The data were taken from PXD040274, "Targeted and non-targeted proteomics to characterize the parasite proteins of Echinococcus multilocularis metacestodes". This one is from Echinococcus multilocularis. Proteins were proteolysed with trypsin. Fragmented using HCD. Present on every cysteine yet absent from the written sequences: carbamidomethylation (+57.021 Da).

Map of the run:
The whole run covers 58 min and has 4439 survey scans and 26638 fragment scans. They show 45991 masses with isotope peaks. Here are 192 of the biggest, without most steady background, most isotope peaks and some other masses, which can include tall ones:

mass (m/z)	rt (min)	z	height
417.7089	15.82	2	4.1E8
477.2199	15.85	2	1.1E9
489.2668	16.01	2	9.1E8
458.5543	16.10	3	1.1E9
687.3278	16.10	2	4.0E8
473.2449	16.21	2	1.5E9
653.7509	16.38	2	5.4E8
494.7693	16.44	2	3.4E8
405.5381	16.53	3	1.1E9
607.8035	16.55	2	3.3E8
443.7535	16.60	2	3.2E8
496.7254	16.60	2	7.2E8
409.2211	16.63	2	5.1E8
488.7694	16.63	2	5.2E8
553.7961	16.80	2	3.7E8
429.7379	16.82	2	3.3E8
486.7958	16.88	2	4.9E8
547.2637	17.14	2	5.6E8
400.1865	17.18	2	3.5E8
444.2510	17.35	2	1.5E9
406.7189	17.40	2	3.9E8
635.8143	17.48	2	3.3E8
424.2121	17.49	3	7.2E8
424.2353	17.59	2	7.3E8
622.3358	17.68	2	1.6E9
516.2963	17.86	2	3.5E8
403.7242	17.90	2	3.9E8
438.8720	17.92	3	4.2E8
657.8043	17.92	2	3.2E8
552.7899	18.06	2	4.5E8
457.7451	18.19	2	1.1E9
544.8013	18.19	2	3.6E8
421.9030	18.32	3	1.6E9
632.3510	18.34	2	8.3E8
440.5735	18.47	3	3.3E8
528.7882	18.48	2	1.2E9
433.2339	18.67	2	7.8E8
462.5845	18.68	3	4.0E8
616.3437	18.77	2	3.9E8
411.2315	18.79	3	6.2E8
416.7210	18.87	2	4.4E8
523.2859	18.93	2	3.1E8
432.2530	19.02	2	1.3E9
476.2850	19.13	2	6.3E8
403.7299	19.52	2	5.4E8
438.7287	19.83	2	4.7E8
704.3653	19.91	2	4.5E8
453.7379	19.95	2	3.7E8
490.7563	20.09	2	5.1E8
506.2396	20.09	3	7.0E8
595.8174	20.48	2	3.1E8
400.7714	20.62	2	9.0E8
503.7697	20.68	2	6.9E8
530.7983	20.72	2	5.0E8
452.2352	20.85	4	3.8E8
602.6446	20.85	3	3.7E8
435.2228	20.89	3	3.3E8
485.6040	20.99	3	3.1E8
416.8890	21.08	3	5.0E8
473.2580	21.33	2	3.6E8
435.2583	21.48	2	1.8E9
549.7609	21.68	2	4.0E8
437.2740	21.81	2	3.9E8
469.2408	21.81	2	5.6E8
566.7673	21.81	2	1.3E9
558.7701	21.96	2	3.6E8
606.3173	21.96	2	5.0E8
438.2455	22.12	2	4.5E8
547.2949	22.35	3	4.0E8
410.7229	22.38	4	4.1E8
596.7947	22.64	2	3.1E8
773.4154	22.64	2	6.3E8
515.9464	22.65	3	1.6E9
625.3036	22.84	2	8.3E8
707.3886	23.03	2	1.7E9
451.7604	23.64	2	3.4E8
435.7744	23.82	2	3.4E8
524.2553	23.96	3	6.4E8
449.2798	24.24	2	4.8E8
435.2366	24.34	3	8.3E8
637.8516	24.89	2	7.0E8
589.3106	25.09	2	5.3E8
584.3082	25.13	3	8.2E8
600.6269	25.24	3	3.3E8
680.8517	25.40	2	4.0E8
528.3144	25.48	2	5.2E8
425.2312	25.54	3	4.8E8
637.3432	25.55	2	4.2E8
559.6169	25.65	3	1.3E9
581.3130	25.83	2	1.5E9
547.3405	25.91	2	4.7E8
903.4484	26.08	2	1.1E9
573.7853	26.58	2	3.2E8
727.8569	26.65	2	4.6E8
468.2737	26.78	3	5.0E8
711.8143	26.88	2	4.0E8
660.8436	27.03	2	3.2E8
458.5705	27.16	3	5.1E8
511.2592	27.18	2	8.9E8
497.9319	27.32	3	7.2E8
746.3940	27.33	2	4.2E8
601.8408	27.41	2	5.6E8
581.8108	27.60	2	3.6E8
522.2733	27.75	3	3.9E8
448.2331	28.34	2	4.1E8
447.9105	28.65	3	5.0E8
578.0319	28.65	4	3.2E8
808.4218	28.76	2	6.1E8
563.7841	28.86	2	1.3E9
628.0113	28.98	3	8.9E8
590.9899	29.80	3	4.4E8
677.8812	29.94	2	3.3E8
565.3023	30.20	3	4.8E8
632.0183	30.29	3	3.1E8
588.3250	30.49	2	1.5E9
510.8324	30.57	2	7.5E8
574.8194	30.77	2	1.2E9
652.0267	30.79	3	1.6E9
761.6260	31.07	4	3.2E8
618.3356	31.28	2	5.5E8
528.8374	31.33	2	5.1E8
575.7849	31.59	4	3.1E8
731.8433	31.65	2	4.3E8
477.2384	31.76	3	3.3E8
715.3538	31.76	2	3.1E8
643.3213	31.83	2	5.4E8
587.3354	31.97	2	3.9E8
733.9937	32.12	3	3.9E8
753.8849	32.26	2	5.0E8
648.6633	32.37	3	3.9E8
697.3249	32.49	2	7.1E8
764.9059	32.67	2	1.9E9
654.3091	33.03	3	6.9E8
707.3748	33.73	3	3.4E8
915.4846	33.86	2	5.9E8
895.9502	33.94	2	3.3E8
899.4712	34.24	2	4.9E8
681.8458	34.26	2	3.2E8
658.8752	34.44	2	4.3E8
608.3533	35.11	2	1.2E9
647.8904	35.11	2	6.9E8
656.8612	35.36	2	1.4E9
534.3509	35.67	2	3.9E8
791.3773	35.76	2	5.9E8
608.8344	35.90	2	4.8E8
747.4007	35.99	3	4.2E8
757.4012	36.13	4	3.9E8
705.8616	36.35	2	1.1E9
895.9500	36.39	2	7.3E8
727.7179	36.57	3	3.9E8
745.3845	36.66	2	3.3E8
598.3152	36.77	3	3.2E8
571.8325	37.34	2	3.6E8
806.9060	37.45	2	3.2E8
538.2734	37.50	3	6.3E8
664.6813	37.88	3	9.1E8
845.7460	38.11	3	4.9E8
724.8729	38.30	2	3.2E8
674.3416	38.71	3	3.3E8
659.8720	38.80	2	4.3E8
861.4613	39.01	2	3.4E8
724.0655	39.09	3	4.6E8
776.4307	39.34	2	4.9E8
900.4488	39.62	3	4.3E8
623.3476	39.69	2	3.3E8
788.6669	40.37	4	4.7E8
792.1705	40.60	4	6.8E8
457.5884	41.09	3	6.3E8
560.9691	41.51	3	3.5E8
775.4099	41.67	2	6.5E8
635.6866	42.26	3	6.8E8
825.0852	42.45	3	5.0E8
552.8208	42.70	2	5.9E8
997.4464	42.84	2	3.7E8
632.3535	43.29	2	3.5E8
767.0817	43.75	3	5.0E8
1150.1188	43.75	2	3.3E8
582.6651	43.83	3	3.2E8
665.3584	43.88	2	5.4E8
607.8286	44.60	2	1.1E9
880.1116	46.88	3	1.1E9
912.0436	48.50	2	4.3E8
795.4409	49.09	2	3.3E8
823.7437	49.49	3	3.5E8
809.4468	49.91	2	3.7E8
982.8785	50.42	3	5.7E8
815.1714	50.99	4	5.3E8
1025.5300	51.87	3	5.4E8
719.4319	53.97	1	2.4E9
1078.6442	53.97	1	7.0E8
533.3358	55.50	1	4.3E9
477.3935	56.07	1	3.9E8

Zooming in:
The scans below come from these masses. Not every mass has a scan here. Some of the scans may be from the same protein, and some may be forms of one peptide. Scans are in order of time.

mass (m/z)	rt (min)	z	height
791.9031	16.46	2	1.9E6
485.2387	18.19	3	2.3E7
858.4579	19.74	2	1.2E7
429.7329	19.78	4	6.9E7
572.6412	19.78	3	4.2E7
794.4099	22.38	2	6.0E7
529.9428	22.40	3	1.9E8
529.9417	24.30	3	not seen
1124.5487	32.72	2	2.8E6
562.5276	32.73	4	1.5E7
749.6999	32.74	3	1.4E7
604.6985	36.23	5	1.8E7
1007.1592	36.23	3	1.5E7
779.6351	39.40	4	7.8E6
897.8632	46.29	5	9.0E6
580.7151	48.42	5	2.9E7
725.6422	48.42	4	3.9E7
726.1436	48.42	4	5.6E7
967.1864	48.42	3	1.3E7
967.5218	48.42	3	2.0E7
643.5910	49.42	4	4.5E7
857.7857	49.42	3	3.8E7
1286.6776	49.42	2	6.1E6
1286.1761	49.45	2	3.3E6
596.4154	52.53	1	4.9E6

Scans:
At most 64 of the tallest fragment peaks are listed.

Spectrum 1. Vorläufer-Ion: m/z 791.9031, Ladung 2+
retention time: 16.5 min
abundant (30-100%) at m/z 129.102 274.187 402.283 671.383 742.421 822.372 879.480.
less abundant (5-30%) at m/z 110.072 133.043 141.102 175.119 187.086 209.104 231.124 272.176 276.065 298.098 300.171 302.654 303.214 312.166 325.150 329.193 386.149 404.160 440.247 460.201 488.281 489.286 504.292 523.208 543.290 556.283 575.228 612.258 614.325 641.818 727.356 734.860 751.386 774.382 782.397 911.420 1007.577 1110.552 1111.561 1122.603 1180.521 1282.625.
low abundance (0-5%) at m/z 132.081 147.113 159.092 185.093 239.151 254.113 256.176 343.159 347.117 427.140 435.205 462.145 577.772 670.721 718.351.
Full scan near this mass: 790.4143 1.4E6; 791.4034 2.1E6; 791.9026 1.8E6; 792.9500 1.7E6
Rank 1: LWCDKHAPGDVRK picked at isotope +1
Chance of being right: 99%
Other possibilities: nothing close
Peak annotations:
402.283: y(3)
671.383: y(6)
879.480: y(8)
742.421: y(7)
822.372: b(6)-H2O
129.102: y(1)-H2O
300.171: b(2)
911.420: b(7)
272.176: a(2)
1180.521: b(10)
641.818: y(11)++
404.160: CDK internal
1007.577: y(9)
276.065: CD internal
782.397: parent-H2O++
734.860: y(12)++
460.201: b(3)
1282.625: y(11)
1122.603: y(10)
133.043: imm C(cam)
575.228: b(4)
209.104: HA internal
440.247: y(8)++
504.292: y(9)++
303.214: y(2)
110.072: imm H
159.092: imm W
147.113: y(1)
718.351: b(12)++
256.176: VR internal
462.145: WCD internal
347.117: WC internal

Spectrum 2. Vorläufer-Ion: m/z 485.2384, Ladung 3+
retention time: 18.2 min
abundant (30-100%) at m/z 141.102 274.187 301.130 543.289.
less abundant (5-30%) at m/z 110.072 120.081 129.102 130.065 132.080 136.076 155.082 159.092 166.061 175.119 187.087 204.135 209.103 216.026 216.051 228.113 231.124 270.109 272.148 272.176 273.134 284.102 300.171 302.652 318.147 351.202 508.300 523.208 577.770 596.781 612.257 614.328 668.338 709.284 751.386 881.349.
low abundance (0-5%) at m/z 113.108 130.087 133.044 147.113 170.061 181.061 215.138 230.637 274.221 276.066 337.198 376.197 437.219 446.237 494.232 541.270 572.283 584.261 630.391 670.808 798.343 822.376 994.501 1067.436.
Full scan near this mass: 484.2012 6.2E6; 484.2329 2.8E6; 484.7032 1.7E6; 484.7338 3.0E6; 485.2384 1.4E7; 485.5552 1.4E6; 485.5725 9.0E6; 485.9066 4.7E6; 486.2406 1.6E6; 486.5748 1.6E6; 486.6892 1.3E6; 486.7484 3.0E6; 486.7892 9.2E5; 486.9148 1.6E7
Rank 1: LWCDKHAPGDVR
Chance of being right: 99%
Other possibilities: nothing close
Peak annotations:
274.187: y(2)
543.289: y(5)
110.072: imm H
614.328: y(6)
159.092: imm W
175.119: y(1)
272.176: a(2)
751.386: y(7)
209.103: HA internal
300.171: b(2)
155.082: PG internal
272.148: y(5)++
577.770: y(10)++
270.109: PGD internal
446.237: y(4)
670.808: y(11)++
376.197: y(7)++
276.066: CD internal
822.376: b(6)-H2O
994.501: y(9)
133.044: imm C(cam)
337.198: KHA internal

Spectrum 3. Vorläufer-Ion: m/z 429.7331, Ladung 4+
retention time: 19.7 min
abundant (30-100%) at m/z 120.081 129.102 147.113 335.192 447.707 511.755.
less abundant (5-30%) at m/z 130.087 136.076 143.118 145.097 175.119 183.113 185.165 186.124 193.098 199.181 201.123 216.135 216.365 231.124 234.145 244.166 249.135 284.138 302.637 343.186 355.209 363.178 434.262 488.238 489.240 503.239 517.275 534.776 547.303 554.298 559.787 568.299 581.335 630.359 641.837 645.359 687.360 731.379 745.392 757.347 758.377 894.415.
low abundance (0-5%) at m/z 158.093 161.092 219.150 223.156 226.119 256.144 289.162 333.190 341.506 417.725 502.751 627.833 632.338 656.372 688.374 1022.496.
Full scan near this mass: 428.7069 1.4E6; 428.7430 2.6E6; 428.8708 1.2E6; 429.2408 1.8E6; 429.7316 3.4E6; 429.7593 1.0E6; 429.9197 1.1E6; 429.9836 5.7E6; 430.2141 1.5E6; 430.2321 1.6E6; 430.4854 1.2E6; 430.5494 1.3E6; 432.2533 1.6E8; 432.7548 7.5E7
Rank 1: KHNLEREDIFVTSK
Chance of being right: 90%
Other possibilities: nothing close
Peak annotations:
120.081: imm F
129.102: y(1)-H2O
511.755: b(8)++
335.192: y(3)
147.113: y(1)
234.145: y(2)
503.239: b(8)-NH3++
130.087: y(1)-NH3
434.262: y(4)
568.299: b(9)++
249.135: b(2)-NH3
216.135: y(2)-H2O
201.123: VT internal
581.335: y(5)
183.113: VT-H2O internal
559.787: b(9)-NH3++
641.837: b(10)++
363.178: b(3)-NH3
502.751: b(8)-H2O++
341.506: b(8)+++
1022.496: b(8)

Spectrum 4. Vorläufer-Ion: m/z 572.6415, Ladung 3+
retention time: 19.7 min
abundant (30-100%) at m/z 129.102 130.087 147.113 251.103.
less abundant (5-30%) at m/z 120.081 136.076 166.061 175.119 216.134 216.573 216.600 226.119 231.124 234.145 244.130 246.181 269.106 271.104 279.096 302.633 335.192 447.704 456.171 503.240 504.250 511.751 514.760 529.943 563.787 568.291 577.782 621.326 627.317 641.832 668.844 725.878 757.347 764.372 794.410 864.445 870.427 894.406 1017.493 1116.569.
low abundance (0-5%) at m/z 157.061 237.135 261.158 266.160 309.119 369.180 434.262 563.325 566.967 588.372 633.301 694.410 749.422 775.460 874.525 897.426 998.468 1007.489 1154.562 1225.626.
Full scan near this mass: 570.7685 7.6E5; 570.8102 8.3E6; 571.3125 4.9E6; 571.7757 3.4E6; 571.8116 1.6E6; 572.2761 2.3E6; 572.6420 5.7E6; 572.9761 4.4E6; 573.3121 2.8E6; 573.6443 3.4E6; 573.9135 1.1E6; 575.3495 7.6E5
Same neutral mass as scan 3, in a different charge state and at about the same time. Recurring here: that scan's b(8)++, b(9)++, b(10)++, y(1), y(2), y(3) and y(4).
Rank 1: KHNLEREDIFVTSK
Chance of being right: 99%
Other possibilities: nothing close
Peak annotations:
129.102: y(1)-H2O
147.113: y(1)
130.087: y(1)-NH3
234.145: y(2)
335.192: y(3)
120.081: imm F
794.410: y(13)++
529.943: y(13)+++
725.878: y(12)++
641.832: b(10)++
568.291: b(9)++
216.134: y(2)-H2O
511.751: b(8)++
503.240: b(8)-NH3++
434.262: y(4)
694.410: y(6)
566.967: parent-NH3+++
266.160: b(2)
563.325: y(5)-H2O

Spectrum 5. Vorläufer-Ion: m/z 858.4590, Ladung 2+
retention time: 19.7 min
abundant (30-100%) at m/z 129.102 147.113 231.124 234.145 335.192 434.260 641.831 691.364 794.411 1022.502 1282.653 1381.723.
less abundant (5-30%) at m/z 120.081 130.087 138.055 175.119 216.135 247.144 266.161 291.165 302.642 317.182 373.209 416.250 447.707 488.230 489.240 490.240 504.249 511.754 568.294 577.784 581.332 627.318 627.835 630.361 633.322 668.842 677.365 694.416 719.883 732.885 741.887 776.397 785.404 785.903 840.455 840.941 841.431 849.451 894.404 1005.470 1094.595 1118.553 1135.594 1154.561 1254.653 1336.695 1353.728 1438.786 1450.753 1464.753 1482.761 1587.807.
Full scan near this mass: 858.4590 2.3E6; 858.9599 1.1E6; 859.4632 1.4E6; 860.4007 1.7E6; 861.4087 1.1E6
Same neutral mass as scan 3, in a different charge state and at about the same time. Recurring here: scan 3's b(8)++, b(9)++, b(10)++, y(1), y(2), y(3), y(4) and y(5).
Rank 1: KHNLEREDIFVTSK
Chance of being right: 99%
Other possibilities: nothing close
Peak annotations:
335.192: y(3)
129.102: y(1)-H2O
234.145: y(2)
641.831: b(10)++
1022.502: b(8)
147.113: y(1)
794.411: y(13)++
1381.723: b(11)
691.364: b(11)++
1282.653: b(10)
434.260: y(4)
1353.728: a(11)
568.294: b(9)++
741.887: b(12)++
849.451: parent-H2O++
1450.753: y(12)
581.332: y(5)
130.087: y(1)-NH3
511.754: b(8)++
266.161: b(2)
216.135: y(2)-H2O
1135.594: b(9)
120.081: imm F
694.416: y(6)
785.903: y(13)-NH3++
1254.653: a(10)
732.885: b(12)-H2O++
785.404: b(13)++
776.397: b(13)-H2O++
1464.753: b(12)-H2O
1587.807: y(13)
317.182: y(3)-H2O
1482.761: b(12)
633.322: b(10)-NH3++
1094.595: y(9)
247.144: FV internal
1005.470: b(8)-NH3
1118.553: b(9)-NH3
416.250: y(4)-H2O

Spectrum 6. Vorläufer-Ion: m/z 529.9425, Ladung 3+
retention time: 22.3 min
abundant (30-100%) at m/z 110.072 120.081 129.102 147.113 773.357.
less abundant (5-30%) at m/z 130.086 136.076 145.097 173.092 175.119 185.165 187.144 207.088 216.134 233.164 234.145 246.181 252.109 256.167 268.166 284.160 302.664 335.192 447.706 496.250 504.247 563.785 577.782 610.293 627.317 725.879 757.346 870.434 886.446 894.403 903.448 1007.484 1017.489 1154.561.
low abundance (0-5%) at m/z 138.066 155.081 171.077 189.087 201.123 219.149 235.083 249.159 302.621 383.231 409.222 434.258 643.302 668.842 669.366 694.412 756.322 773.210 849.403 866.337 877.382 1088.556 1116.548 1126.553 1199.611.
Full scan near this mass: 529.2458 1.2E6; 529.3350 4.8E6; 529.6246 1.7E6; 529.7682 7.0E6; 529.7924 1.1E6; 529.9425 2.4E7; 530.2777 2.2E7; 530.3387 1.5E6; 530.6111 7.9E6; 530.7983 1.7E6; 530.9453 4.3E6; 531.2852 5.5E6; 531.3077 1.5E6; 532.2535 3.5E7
Against scan 4, the neutral mass is about 128.10 Da lighter. Shared peaks include that scan's y(1), y(2), y(3), y(4), y(6) and y(12)++. Moved by the same mass, divided by the ion's charge: scan 4's b(8)++ to 447.706 (b(7)++ here), b(9)++ to 504.247 (b(8)++ here), b(10)++ to 577.782 (b(9)++ here).
Rank 1: HNLEREDIFVTSK
Chance of being right: 99%
Other possibilities: nothing close
Peak annotations:
110.072: imm H
120.081: imm F
129.102: y(1)-H2O
147.113: y(1)
447.706: b(7)++
130.086: y(1)-NH3
234.145: y(2)
504.247: b(8)++
577.782: b(9)++
252.109: b(2)
1154.561: b(9)
335.192: y(3)
894.403: b(7)
1007.484: b(8)
216.134: y(2)-H2O
725.879: y(12)++
627.317: b(10)++
235.083: b(2)-NH3
171.077: TS-H2O internal
668.842: b(11)-H2O++
877.382: b(7)-NH3
694.412: y(6)
434.258: y(4)
201.123: VT internal
189.087: TS internal

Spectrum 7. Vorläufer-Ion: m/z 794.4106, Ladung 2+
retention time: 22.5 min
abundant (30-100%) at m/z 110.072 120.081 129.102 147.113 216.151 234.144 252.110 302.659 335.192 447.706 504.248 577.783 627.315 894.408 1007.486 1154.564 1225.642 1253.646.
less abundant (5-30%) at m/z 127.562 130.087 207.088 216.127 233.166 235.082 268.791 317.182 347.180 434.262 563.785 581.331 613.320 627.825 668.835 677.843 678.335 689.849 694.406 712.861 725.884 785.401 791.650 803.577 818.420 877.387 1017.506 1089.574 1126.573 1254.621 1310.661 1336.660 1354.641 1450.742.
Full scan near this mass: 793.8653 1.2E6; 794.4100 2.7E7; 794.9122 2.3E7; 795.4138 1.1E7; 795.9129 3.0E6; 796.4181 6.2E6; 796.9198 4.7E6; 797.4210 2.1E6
Same neutral mass as scan 6, at another charge and at about the same time. Shared peaks include scan 6's b(9)++, b(10)++, y(1), y(2), y(3), y(4), y(6) and y(12)++.
Rank 1: HNLEREDIFVTSK
Chance of being right: 99%
Other possibilities: nothing close
Peak annotations:
577.783: b(9)++
335.192: y(3)
234.144: y(2)
110.072: imm H
447.706: b(7)++
894.408: b(7)
504.248: b(8)++
1154.564: b(9)
129.102: y(1)-H2O
147.113: y(1)
1253.646: b(10)
120.081: imm F
627.315: b(10)++
252.110: b(2)
1007.486: b(8)
130.087: y(1)-NH3
1336.660: b(11)-H2O
785.401: parent-H2O++
1450.742: y(12)
677.843: b(11)++
668.835: b(11)-H2O++
434.262: y(4)
725.884: y(12)++
694.406: y(6)
235.082: b(2)-NH3
581.331: y(5)
877.387: b(7)-NH3
317.182: y(3)-H2O
347.180: b(3)-H2O

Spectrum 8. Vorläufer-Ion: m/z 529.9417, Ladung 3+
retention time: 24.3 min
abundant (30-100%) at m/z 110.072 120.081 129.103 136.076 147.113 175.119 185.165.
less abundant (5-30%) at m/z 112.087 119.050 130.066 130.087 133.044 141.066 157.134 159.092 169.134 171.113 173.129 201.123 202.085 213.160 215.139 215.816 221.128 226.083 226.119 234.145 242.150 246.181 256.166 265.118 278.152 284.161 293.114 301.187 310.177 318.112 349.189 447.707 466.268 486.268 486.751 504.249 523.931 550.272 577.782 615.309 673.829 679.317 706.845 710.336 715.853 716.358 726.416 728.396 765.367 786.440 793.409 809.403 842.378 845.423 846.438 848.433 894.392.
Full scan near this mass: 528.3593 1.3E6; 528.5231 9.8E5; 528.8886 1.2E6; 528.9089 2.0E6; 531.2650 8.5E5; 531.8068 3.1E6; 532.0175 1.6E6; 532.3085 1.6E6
Same precursor as scan 6, but 2 min later. The peaks in common include scan 6's b(7)++, b(8)++, b(9)++, y(1) and y(2).
Rank 1: HNLEREDIFVTSK
Chance of being right: 90%
Other possibilities: nothing close
Peak annotations:
129.103: y(1)-H2O
110.072: imm H
147.113: y(1)
120.081: imm F
130.087: y(1)-NH3
447.707: b(7)++
234.145: y(2)
577.782: b(9)++
504.249: b(8)++
112.087: imm R-NH3

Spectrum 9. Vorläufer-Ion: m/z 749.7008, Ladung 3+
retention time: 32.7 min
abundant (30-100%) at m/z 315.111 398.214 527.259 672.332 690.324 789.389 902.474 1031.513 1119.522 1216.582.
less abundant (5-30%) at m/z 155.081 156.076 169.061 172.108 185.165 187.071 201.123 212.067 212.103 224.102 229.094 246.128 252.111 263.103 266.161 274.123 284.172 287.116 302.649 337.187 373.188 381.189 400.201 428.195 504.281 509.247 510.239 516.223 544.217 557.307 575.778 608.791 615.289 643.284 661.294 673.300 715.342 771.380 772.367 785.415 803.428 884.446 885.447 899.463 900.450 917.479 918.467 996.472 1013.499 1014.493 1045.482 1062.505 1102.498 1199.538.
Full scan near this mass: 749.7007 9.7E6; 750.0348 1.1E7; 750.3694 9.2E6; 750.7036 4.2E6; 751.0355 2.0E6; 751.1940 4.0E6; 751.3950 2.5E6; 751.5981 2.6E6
Rank 1: EGLKFDINNPGCIVYENHK
Chance of being right: 99%
Other possibilities: nothing close
Peak annotations:
690.324: y(5)
789.389: y(6)
315.111: PGC internal
902.474: y(7)
672.332: b(6)-H2O
1031.513: b(9)
1119.522: y(9)
527.259: y(4)
1216.582: y(10)
398.214: y(3)
608.791: y(10)++
284.172: y(2)
917.479: b(8)
1062.505: y(8)
1014.493: b(9)-NH3
246.128: CI-CO internal
673.300: y(5)-NH3
155.081: PG internal
1013.499: b(9)-H2O
428.195: PGCI internal
785.415: b(7)-H2O
557.307: b(5)-H2O
266.161: y(2)-H2O
772.367: y(6)-NH3
803.428: b(7)
252.111: NH internal
187.071: b(2)
899.463: b(8)-H2O
381.189: y(3)-NH3
885.447: y(7)-NH3
509.247: y(4)-H2O
510.239: y(4)-NH3
900.450: b(8)-NH3
1045.482: y(8)-NH3
771.380: y(6)-H2O
1199.538: y(10)-NH3
373.188: CIV internal
274.123: CI internal
212.103: NP internal
263.103: FD internal
1102.498: y(9)-NH3
229.094: NN internal
504.281: LKFD internal
169.061: b(2)-H2O
544.217: YENH internal

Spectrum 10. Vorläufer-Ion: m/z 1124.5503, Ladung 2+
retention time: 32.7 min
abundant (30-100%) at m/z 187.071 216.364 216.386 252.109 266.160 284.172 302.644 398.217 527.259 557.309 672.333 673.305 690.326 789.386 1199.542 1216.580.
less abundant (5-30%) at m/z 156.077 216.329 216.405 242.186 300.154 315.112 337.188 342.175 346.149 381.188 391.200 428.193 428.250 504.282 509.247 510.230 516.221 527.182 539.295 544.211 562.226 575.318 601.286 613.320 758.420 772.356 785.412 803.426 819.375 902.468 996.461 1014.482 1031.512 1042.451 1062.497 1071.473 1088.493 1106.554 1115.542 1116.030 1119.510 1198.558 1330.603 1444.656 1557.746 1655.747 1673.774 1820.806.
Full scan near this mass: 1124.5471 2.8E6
Rank 1: EGLKFDINNPGCIVYENHK picked at isotope +1
Chance of being right: 99%
Other possibilities: nothing close
Peak annotations:
690.326: y(5)
1216.580: y(10)
557.309: b(5)-H2O
527.259: y(4)
284.172: y(2)
672.333: b(6)-H2O
398.217: y(3)
187.071: b(2)
789.386: y(6)
1199.542: y(10)-NH3
673.305: b(12)++
252.109: NH internal
266.160: y(2)-H2O
242.186: LK internal
1115.542: parent-NH3++
1198.558: y(10)-H2O
381.188: y(3)-NH3
1330.603: y(11)
575.318: b(5)
1031.512: b(9)
315.112: PGC internal
1444.656: y(12)
428.250: b(4)
509.247: y(4)-H2O
428.193: PGCI internal
1014.482: b(9)-NH3
772.356: y(6)-NH3
803.426: b(7)
1119.510: y(9)
1557.746: b(14)
785.412: b(7)-H2O
510.230: y(4)-NH3
300.154: b(3)
504.282: LKFD internal
1062.497: y(8)
544.211: YENH internal
342.175: INN internal
1655.747: y(14)-NH3
902.468: y(7)

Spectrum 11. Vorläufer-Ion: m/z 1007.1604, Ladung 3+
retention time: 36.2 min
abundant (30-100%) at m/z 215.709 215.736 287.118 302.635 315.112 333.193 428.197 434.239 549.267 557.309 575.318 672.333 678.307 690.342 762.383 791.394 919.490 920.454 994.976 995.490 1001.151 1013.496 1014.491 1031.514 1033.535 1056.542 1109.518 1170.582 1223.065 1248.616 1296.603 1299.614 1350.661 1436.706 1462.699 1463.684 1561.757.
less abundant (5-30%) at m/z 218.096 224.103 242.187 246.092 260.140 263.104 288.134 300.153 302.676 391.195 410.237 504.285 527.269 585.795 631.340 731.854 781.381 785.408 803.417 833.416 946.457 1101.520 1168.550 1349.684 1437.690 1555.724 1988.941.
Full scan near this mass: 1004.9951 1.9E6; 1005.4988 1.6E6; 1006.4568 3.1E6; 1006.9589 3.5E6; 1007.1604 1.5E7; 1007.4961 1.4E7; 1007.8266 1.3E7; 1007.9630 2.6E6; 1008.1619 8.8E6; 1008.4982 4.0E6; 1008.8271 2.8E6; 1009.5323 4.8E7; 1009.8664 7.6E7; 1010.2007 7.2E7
Against scan 9, this peptide measures about 772.38 Da heavier. Shared peaks include that scan's b(7) and b(9). Moved by the same mass: that scan's y(2) to 1056.542 (y(8) here), y(3) to 1170.582 (y(9) here), y(4) to 1299.614 (y(10) here), y(5) to 1462.699 (y(11) here), y(6) to 1561.757 (y(12) here).
Rank 1: EGLKFDINNPGCIVYENHKLEDTWK
Chance of being right: 99%
Other possibilities: nothing close
Peak annotations:
1462.699: y(11)
994.976: y(16)++
434.239: y(3)
315.112: PGC internal
557.309: b(5)-H2O
919.490: y(7)
1031.514: b(9)
333.193: y(2)
791.394: y(6)
1561.757: y(12)
428.197: PGCI internal
1056.542: y(8)
1299.614: y(10)
672.333: b(6)-H2O
549.267: y(4)
1014.491: b(9)-NH3
1170.582: y(9)
1296.603: y(21)++
1436.706: y(24)-H2O++
678.307: y(5)
1223.065: y(20)++
1013.496: b(9)-H2O
690.342: b(6)
575.318: b(5)
1001.151: parent-H2O+++
785.408: b(7)-H2O
731.854: y(11)++
242.187: LK internal
260.140: TW-CO internal
585.795: y(9)++
1988.941: y(16)
946.457: y(15)++
410.237: b(4)-H2O
781.381: y(12)++
288.134: TW internal
263.104: FD internal
300.153: b(3)
803.417: b(7)
1168.550: b(11)-NH3
391.195: KFD internal

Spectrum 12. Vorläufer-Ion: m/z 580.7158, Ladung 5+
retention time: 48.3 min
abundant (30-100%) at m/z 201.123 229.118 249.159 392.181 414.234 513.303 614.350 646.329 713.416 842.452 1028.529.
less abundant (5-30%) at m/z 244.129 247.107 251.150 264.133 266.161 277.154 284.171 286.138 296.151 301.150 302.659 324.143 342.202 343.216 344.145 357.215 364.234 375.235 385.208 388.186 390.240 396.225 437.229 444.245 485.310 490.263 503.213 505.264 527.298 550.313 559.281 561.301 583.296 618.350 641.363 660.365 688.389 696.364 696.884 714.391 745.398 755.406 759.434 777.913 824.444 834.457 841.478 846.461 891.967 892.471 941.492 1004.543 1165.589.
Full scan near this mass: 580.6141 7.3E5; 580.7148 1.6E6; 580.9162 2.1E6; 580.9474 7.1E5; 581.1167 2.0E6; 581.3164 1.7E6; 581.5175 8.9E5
Rank 1: SIKDLGVQYLDLYLIHWPVSFQHK
Chance of being right: 99%
Other possibilities: nothing close
Peak annotations:
842.452: y(7)
614.350: b(6)
249.159: YL-CO internal
201.123: b(2)
1028.529: y(8)
392.181: YLD internal
414.234: KDLG internal
229.118: DL internal
646.329: y(5)
713.416: b(7)
277.154: YL internal
1165.589: y(9)
284.171: y(2)
324.143: HW internal
505.264: YLDL internal
777.913: y(12)++
892.471: y(14)++ M+1
251.150: IH internal
364.234: LIH internal
583.296: y(9)++
296.151: HW-CO internal
824.444: b(8)-NH3
266.161: y(2)-H2O
891.967: y(14)++
841.478: b(8)
437.229: IHW internal
357.215: b(7)++
444.245: b(4)
527.298: YLIH internal
244.129: KD internal
385.208: DLGV internal
286.138: DLG internal
1004.543: b(9)
834.457: y(13)++
390.240: LYL internal
342.202: LDL internal
745.398: y(6)
550.313: b(10)-H2O++

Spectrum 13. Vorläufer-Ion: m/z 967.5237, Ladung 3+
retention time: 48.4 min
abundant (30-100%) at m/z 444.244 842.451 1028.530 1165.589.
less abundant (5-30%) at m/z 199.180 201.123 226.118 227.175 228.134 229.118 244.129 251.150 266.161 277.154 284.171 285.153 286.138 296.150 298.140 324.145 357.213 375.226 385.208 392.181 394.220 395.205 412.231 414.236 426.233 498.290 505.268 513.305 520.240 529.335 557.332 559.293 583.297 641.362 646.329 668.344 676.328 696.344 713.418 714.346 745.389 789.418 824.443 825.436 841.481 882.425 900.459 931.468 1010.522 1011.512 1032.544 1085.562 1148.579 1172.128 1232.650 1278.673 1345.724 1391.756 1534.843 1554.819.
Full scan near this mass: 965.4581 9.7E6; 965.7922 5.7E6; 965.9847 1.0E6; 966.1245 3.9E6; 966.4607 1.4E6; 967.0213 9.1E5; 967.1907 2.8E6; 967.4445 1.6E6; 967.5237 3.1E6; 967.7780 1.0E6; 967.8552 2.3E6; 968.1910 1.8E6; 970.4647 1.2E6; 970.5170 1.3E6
Rank 1: SIKDLGVQYLDLYLIHWPVSFQHK picked at isotope +1
Chance of being right: 99%
Other possibilities: nothing close
Peak annotations:
842.451: y(7)
1028.530: y(8)
1165.589: y(9)
444.244: b(4)
284.171: y(2)
266.161: y(2)-H2O
357.213: b(7)++
646.329: y(5)
244.129: KD internal
324.145: HW internal
559.293: y(4)
824.443: b(8)-NH3
201.123: b(2)
1278.673: y(10)
557.332: b(5)
696.344: PVSFQH internal
296.150: HW-CO internal
385.208: DLGV internal
286.138: DLG internal
392.181: YLD internal
199.180: LI-CO internal
1391.756: y(11)
426.233: b(4)-H2O
1010.522: y(8)-H2O
713.418: b(7)
229.118: DL internal
1232.650: b(11)
285.153: GVQ internal
1554.819: y(12)
505.268: YLDL internal
1011.512: y(8)-NH3
395.205: y(3)-NH3
277.154: YL internal
520.240: QYLD internal
394.220: y(3)-H2O
529.335: a(5)
841.481: b(8)
414.236: KDLG internal
1345.724: b(12)
228.134: VQ internal
227.175: LI internal
583.297: y(9)++
412.231: y(3)
251.150: IH internal
1085.562: y(17)-NH3++

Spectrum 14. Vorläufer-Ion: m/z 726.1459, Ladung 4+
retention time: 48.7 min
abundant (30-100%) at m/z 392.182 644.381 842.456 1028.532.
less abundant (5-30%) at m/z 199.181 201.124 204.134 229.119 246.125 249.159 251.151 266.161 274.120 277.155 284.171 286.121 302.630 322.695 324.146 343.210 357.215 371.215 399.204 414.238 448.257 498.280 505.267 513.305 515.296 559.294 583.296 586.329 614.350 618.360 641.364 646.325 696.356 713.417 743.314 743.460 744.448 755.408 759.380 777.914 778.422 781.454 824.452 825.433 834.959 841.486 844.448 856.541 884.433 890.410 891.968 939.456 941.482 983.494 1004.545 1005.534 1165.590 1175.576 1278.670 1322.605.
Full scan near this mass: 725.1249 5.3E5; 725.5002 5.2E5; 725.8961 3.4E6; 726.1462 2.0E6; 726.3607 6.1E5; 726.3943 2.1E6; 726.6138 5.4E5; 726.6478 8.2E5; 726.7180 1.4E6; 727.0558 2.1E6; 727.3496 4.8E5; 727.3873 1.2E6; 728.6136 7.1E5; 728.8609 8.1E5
Rank 1: SIKDLGVQYLDLYLIHWPVSFQHK picked at isotope +2
Chance of being right: 99%
Other possibilities: nothing close
Peak annotations:
842.456: y(7)
1028.532: y(8)
392.182: YLD internal
614.350: b(6)
1165.590: y(9)
201.124: b(2)
713.417: b(7)
841.486: b(8)
505.267: YLDL internal
284.171: y(2)
891.968: y(14)++
646.325: y(5)
1004.545: b(9)
824.452: b(8)-NH3
266.161: y(2)-H2O
778.422: y(12)++ M+1
583.296: y(9)++
777.914: y(12)++
825.433: y(7)-NH3
1278.670: y(10)
559.294: y(4)
357.215: b(7)++

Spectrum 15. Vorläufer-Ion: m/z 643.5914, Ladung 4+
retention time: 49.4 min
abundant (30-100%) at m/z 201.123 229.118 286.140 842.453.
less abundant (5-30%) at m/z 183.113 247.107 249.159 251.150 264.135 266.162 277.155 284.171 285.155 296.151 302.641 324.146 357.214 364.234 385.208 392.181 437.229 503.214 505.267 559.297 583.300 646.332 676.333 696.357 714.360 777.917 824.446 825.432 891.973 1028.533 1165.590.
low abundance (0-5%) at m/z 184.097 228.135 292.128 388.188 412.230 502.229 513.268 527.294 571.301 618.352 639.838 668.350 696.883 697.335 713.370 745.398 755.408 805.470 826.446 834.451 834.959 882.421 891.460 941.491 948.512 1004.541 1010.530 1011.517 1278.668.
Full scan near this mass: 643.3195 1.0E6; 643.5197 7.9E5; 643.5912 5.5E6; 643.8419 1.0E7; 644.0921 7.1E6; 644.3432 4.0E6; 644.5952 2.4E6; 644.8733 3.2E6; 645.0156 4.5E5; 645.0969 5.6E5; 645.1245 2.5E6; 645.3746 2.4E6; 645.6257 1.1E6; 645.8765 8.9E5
Against scan 12, this peptide measures about 328.21 Da lighter. Recurring here: that scan's y(6), y(7), y(8), y(9), y(9)++, y(12)++, y(13)++ and y(14)++. Shifted by that mass: scan 12's b(6) to 286.140 (b(3) here), b(7) to 385.208 (b(4) here), b(8) to 513.268 (b(5) here), b(9) to 676.333 (b(6) here).
Rank 1: DLGVQYLDLYLIHWPVSFQHK
Chance of being right: 99%
Other possibilities: nothing close
Peak annotations:
201.123: a(2)
842.453: y(7)
229.118: b(2)
286.140: b(3)
1028.533: y(8)
392.181: YLD internal
249.159: YL-CO internal
1165.590: y(9)
285.155: GVQ internal
324.146: HW internal
646.332: y(5)
284.171: y(2)
583.300: y(9)++
277.155: YL internal
505.267: YLDL internal
364.234: LIH internal
891.973: y(14)++
264.135: QY-CO internal
777.917: y(12)++
251.150: IH internal
266.162: y(2)-H2O
296.151: HW-CO internal
559.297: y(4)
385.208: b(4)
676.333: b(6)
437.229: IHW internal
357.214: a(4)
825.432: y(7)-NH3
824.446: y(7)-H2O
834.959: y(13)++ M+1
1278.668: y(10)
745.398: y(6)
1010.530: y(8)-H2O
292.128: QY internal
948.512: y(15)++
527.294: YLIH internal
513.268: b(5)
228.135: VQ internal
412.230: y(3)
834.451: y(13)++
1011.517: y(8)-NH3
639.838: y(10)++

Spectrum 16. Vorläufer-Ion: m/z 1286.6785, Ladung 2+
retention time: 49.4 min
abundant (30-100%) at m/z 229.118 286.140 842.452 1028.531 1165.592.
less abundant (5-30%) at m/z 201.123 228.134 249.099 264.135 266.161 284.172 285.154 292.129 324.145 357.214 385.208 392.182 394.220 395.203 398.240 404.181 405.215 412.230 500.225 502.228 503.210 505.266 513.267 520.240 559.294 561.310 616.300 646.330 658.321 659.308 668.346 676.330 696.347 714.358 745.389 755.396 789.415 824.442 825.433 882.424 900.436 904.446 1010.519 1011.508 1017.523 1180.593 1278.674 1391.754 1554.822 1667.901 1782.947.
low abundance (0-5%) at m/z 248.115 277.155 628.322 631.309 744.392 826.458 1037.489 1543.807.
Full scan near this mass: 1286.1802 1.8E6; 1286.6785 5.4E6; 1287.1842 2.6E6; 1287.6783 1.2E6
Rank 1: DLGVQYLDLYLIHWPVSFQHK picked at isotope +1
Chance of being right: 99%
Other possibilities: nothing close
Peak annotations:
842.452: y(7)
286.140: b(3)
1028.531: y(8)
229.118: b(2)
1165.592: y(9)
284.172: y(2)
385.208: b(4)
201.123: a(2)
646.330: y(5)
357.214: a(4)
676.330: b(6)
266.161: y(2)-H2O
1278.674: y(10)
559.294: y(4)
696.347: PVSFQH internal
285.154: GVQ internal
520.240: QYLD internal
1391.754: y(11)
392.182: YLD internal
824.442: y(7)-H2O
513.267: b(5)
789.415: b(7)
1554.822: y(12)
324.145: HW internal
1017.523: b(9)
292.129: QY internal
394.220: y(3)-H2O
228.134: VQ internal
825.433: y(7)-NH3
904.446: b(8)
395.203: y(3)-NH3
1782.947: y(14)
1010.519: y(8)-H2O
505.266: YLDL internal
264.135: QY-CO internal
1667.901: y(13)
412.230: y(3)
658.321: b(6)-H2O
1011.508: y(8)-NH3
405.215: QYL internal
1180.593: b(10)
659.308: b(6)-NH3
500.225: SFQH internal
398.240: LGVQ internal
1543.807: b(13)
628.322: y(5)-H2O
277.155: YL internal

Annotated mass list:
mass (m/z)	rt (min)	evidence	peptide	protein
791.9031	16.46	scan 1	LWCDKHAPGDVRK picked at isotope +1	Aldo keto reductase family 1 member B4 (A0A087VZW9)
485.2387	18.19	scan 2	LWCDKHAPGDVR	Aldo keto reductase family 1 member B4 (A0A087VZW9)
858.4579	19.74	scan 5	KHNLEREDIFVTSK	Aldo keto reductase family 1 member B4 (A0A087VZW9)
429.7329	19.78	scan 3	KHNLEREDIFVTSK	Aldo keto reductase family 1 member B4 (A0A087VZW9)
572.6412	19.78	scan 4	KHNLEREDIFVTSK	Aldo keto reductase family 1 member B4 (A0A087VZW9)
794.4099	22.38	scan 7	HNLEREDIFVTSK	Aldo keto reductase family 1 member B4 (A0A087VZW9)
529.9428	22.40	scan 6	HNLEREDIFVTSK	Aldo keto reductase family 1 member B4 (A0A087VZW9)
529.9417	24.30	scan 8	HNLEREDIFVTSK	Aldo keto reductase family 1 member B4 (A0A087VZW9)
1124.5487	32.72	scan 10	EGLKFDINNPGCIVYENHK picked at isotope +1	Aldo keto reductase family 1 member B4 (A0A087VZW9)
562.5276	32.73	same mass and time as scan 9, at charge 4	EGLKFDINNPGCIVYENHK	Aldo keto reductase family 1 member B4 (A0A087VZW9)
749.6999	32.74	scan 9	EGLKFDINNPGCIVYENHK	Aldo keto reductase family 1 member B4 (A0A087VZW9)
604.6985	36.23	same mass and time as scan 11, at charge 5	EGLKFDINNPGCIVYENHKLEDTWK	Aldo keto reductase family 1 member B4 (A0A087VZW9)
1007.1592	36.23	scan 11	EGLKFDINNPGCIVYENHKLEDTWK	Aldo keto reductase family 1 member B4 (A0A087VZW9)
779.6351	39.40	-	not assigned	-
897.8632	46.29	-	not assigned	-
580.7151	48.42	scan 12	SIKDLGVQYLDLYLIHWPVSFQHK	Aldo keto reductase family 1 member B4 (A0A087VZW9)
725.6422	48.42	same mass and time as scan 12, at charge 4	SIKDLGVQYLDLYLIHWPVSFQHK	Aldo keto reductase family 1 member B4 (A0A087VZW9)
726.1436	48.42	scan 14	SIKDLGVQYLDLYLIHWPVSFQHK picked at isotope +2	Aldo keto reductase family 1 member B4 (A0A087VZW9)
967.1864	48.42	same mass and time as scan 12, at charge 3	SIKDLGVQYLDLYLIHWPVSFQHK	Aldo keto reductase family 1 member B4 (A0A087VZW9)
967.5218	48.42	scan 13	SIKDLGVQYLDLYLIHWPVSFQHK picked at isotope +1	Aldo keto reductase family 1 member B4 (A0A087VZW9)
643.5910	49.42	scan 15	DLGVQYLDLYLIHWPVSFQHK	Aldo keto reductase family 1 member B4 (A0A087VZW9)
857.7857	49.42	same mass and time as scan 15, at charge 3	DLGVQYLDLYLIHWPVSFQHK	Aldo keto reductase family 1 member B4 (A0A087VZW9)
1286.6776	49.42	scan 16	DLGVQYLDLYLIHWPVSFQHK picked at isotope +1	Aldo keto reductase family 1 member B4 (A0A087VZW9)
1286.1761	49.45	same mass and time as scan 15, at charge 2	DLGVQYLDLYLIHWPVSFQHK	Aldo keto reductase family 1 member B4 (A0A087VZW9)
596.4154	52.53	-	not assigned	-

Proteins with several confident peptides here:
- Scans 1, 2, 3, 4, 5, 6, 7, 8, 9, 10, 11, 12, 13, 14, 15 and 16: 8 peptides of Aldo keto reductase family 1 member B4 (EmuJ_000156400, A0A087VZW9). These scans cover residues 95-121 and 126-174 of its 376 residues.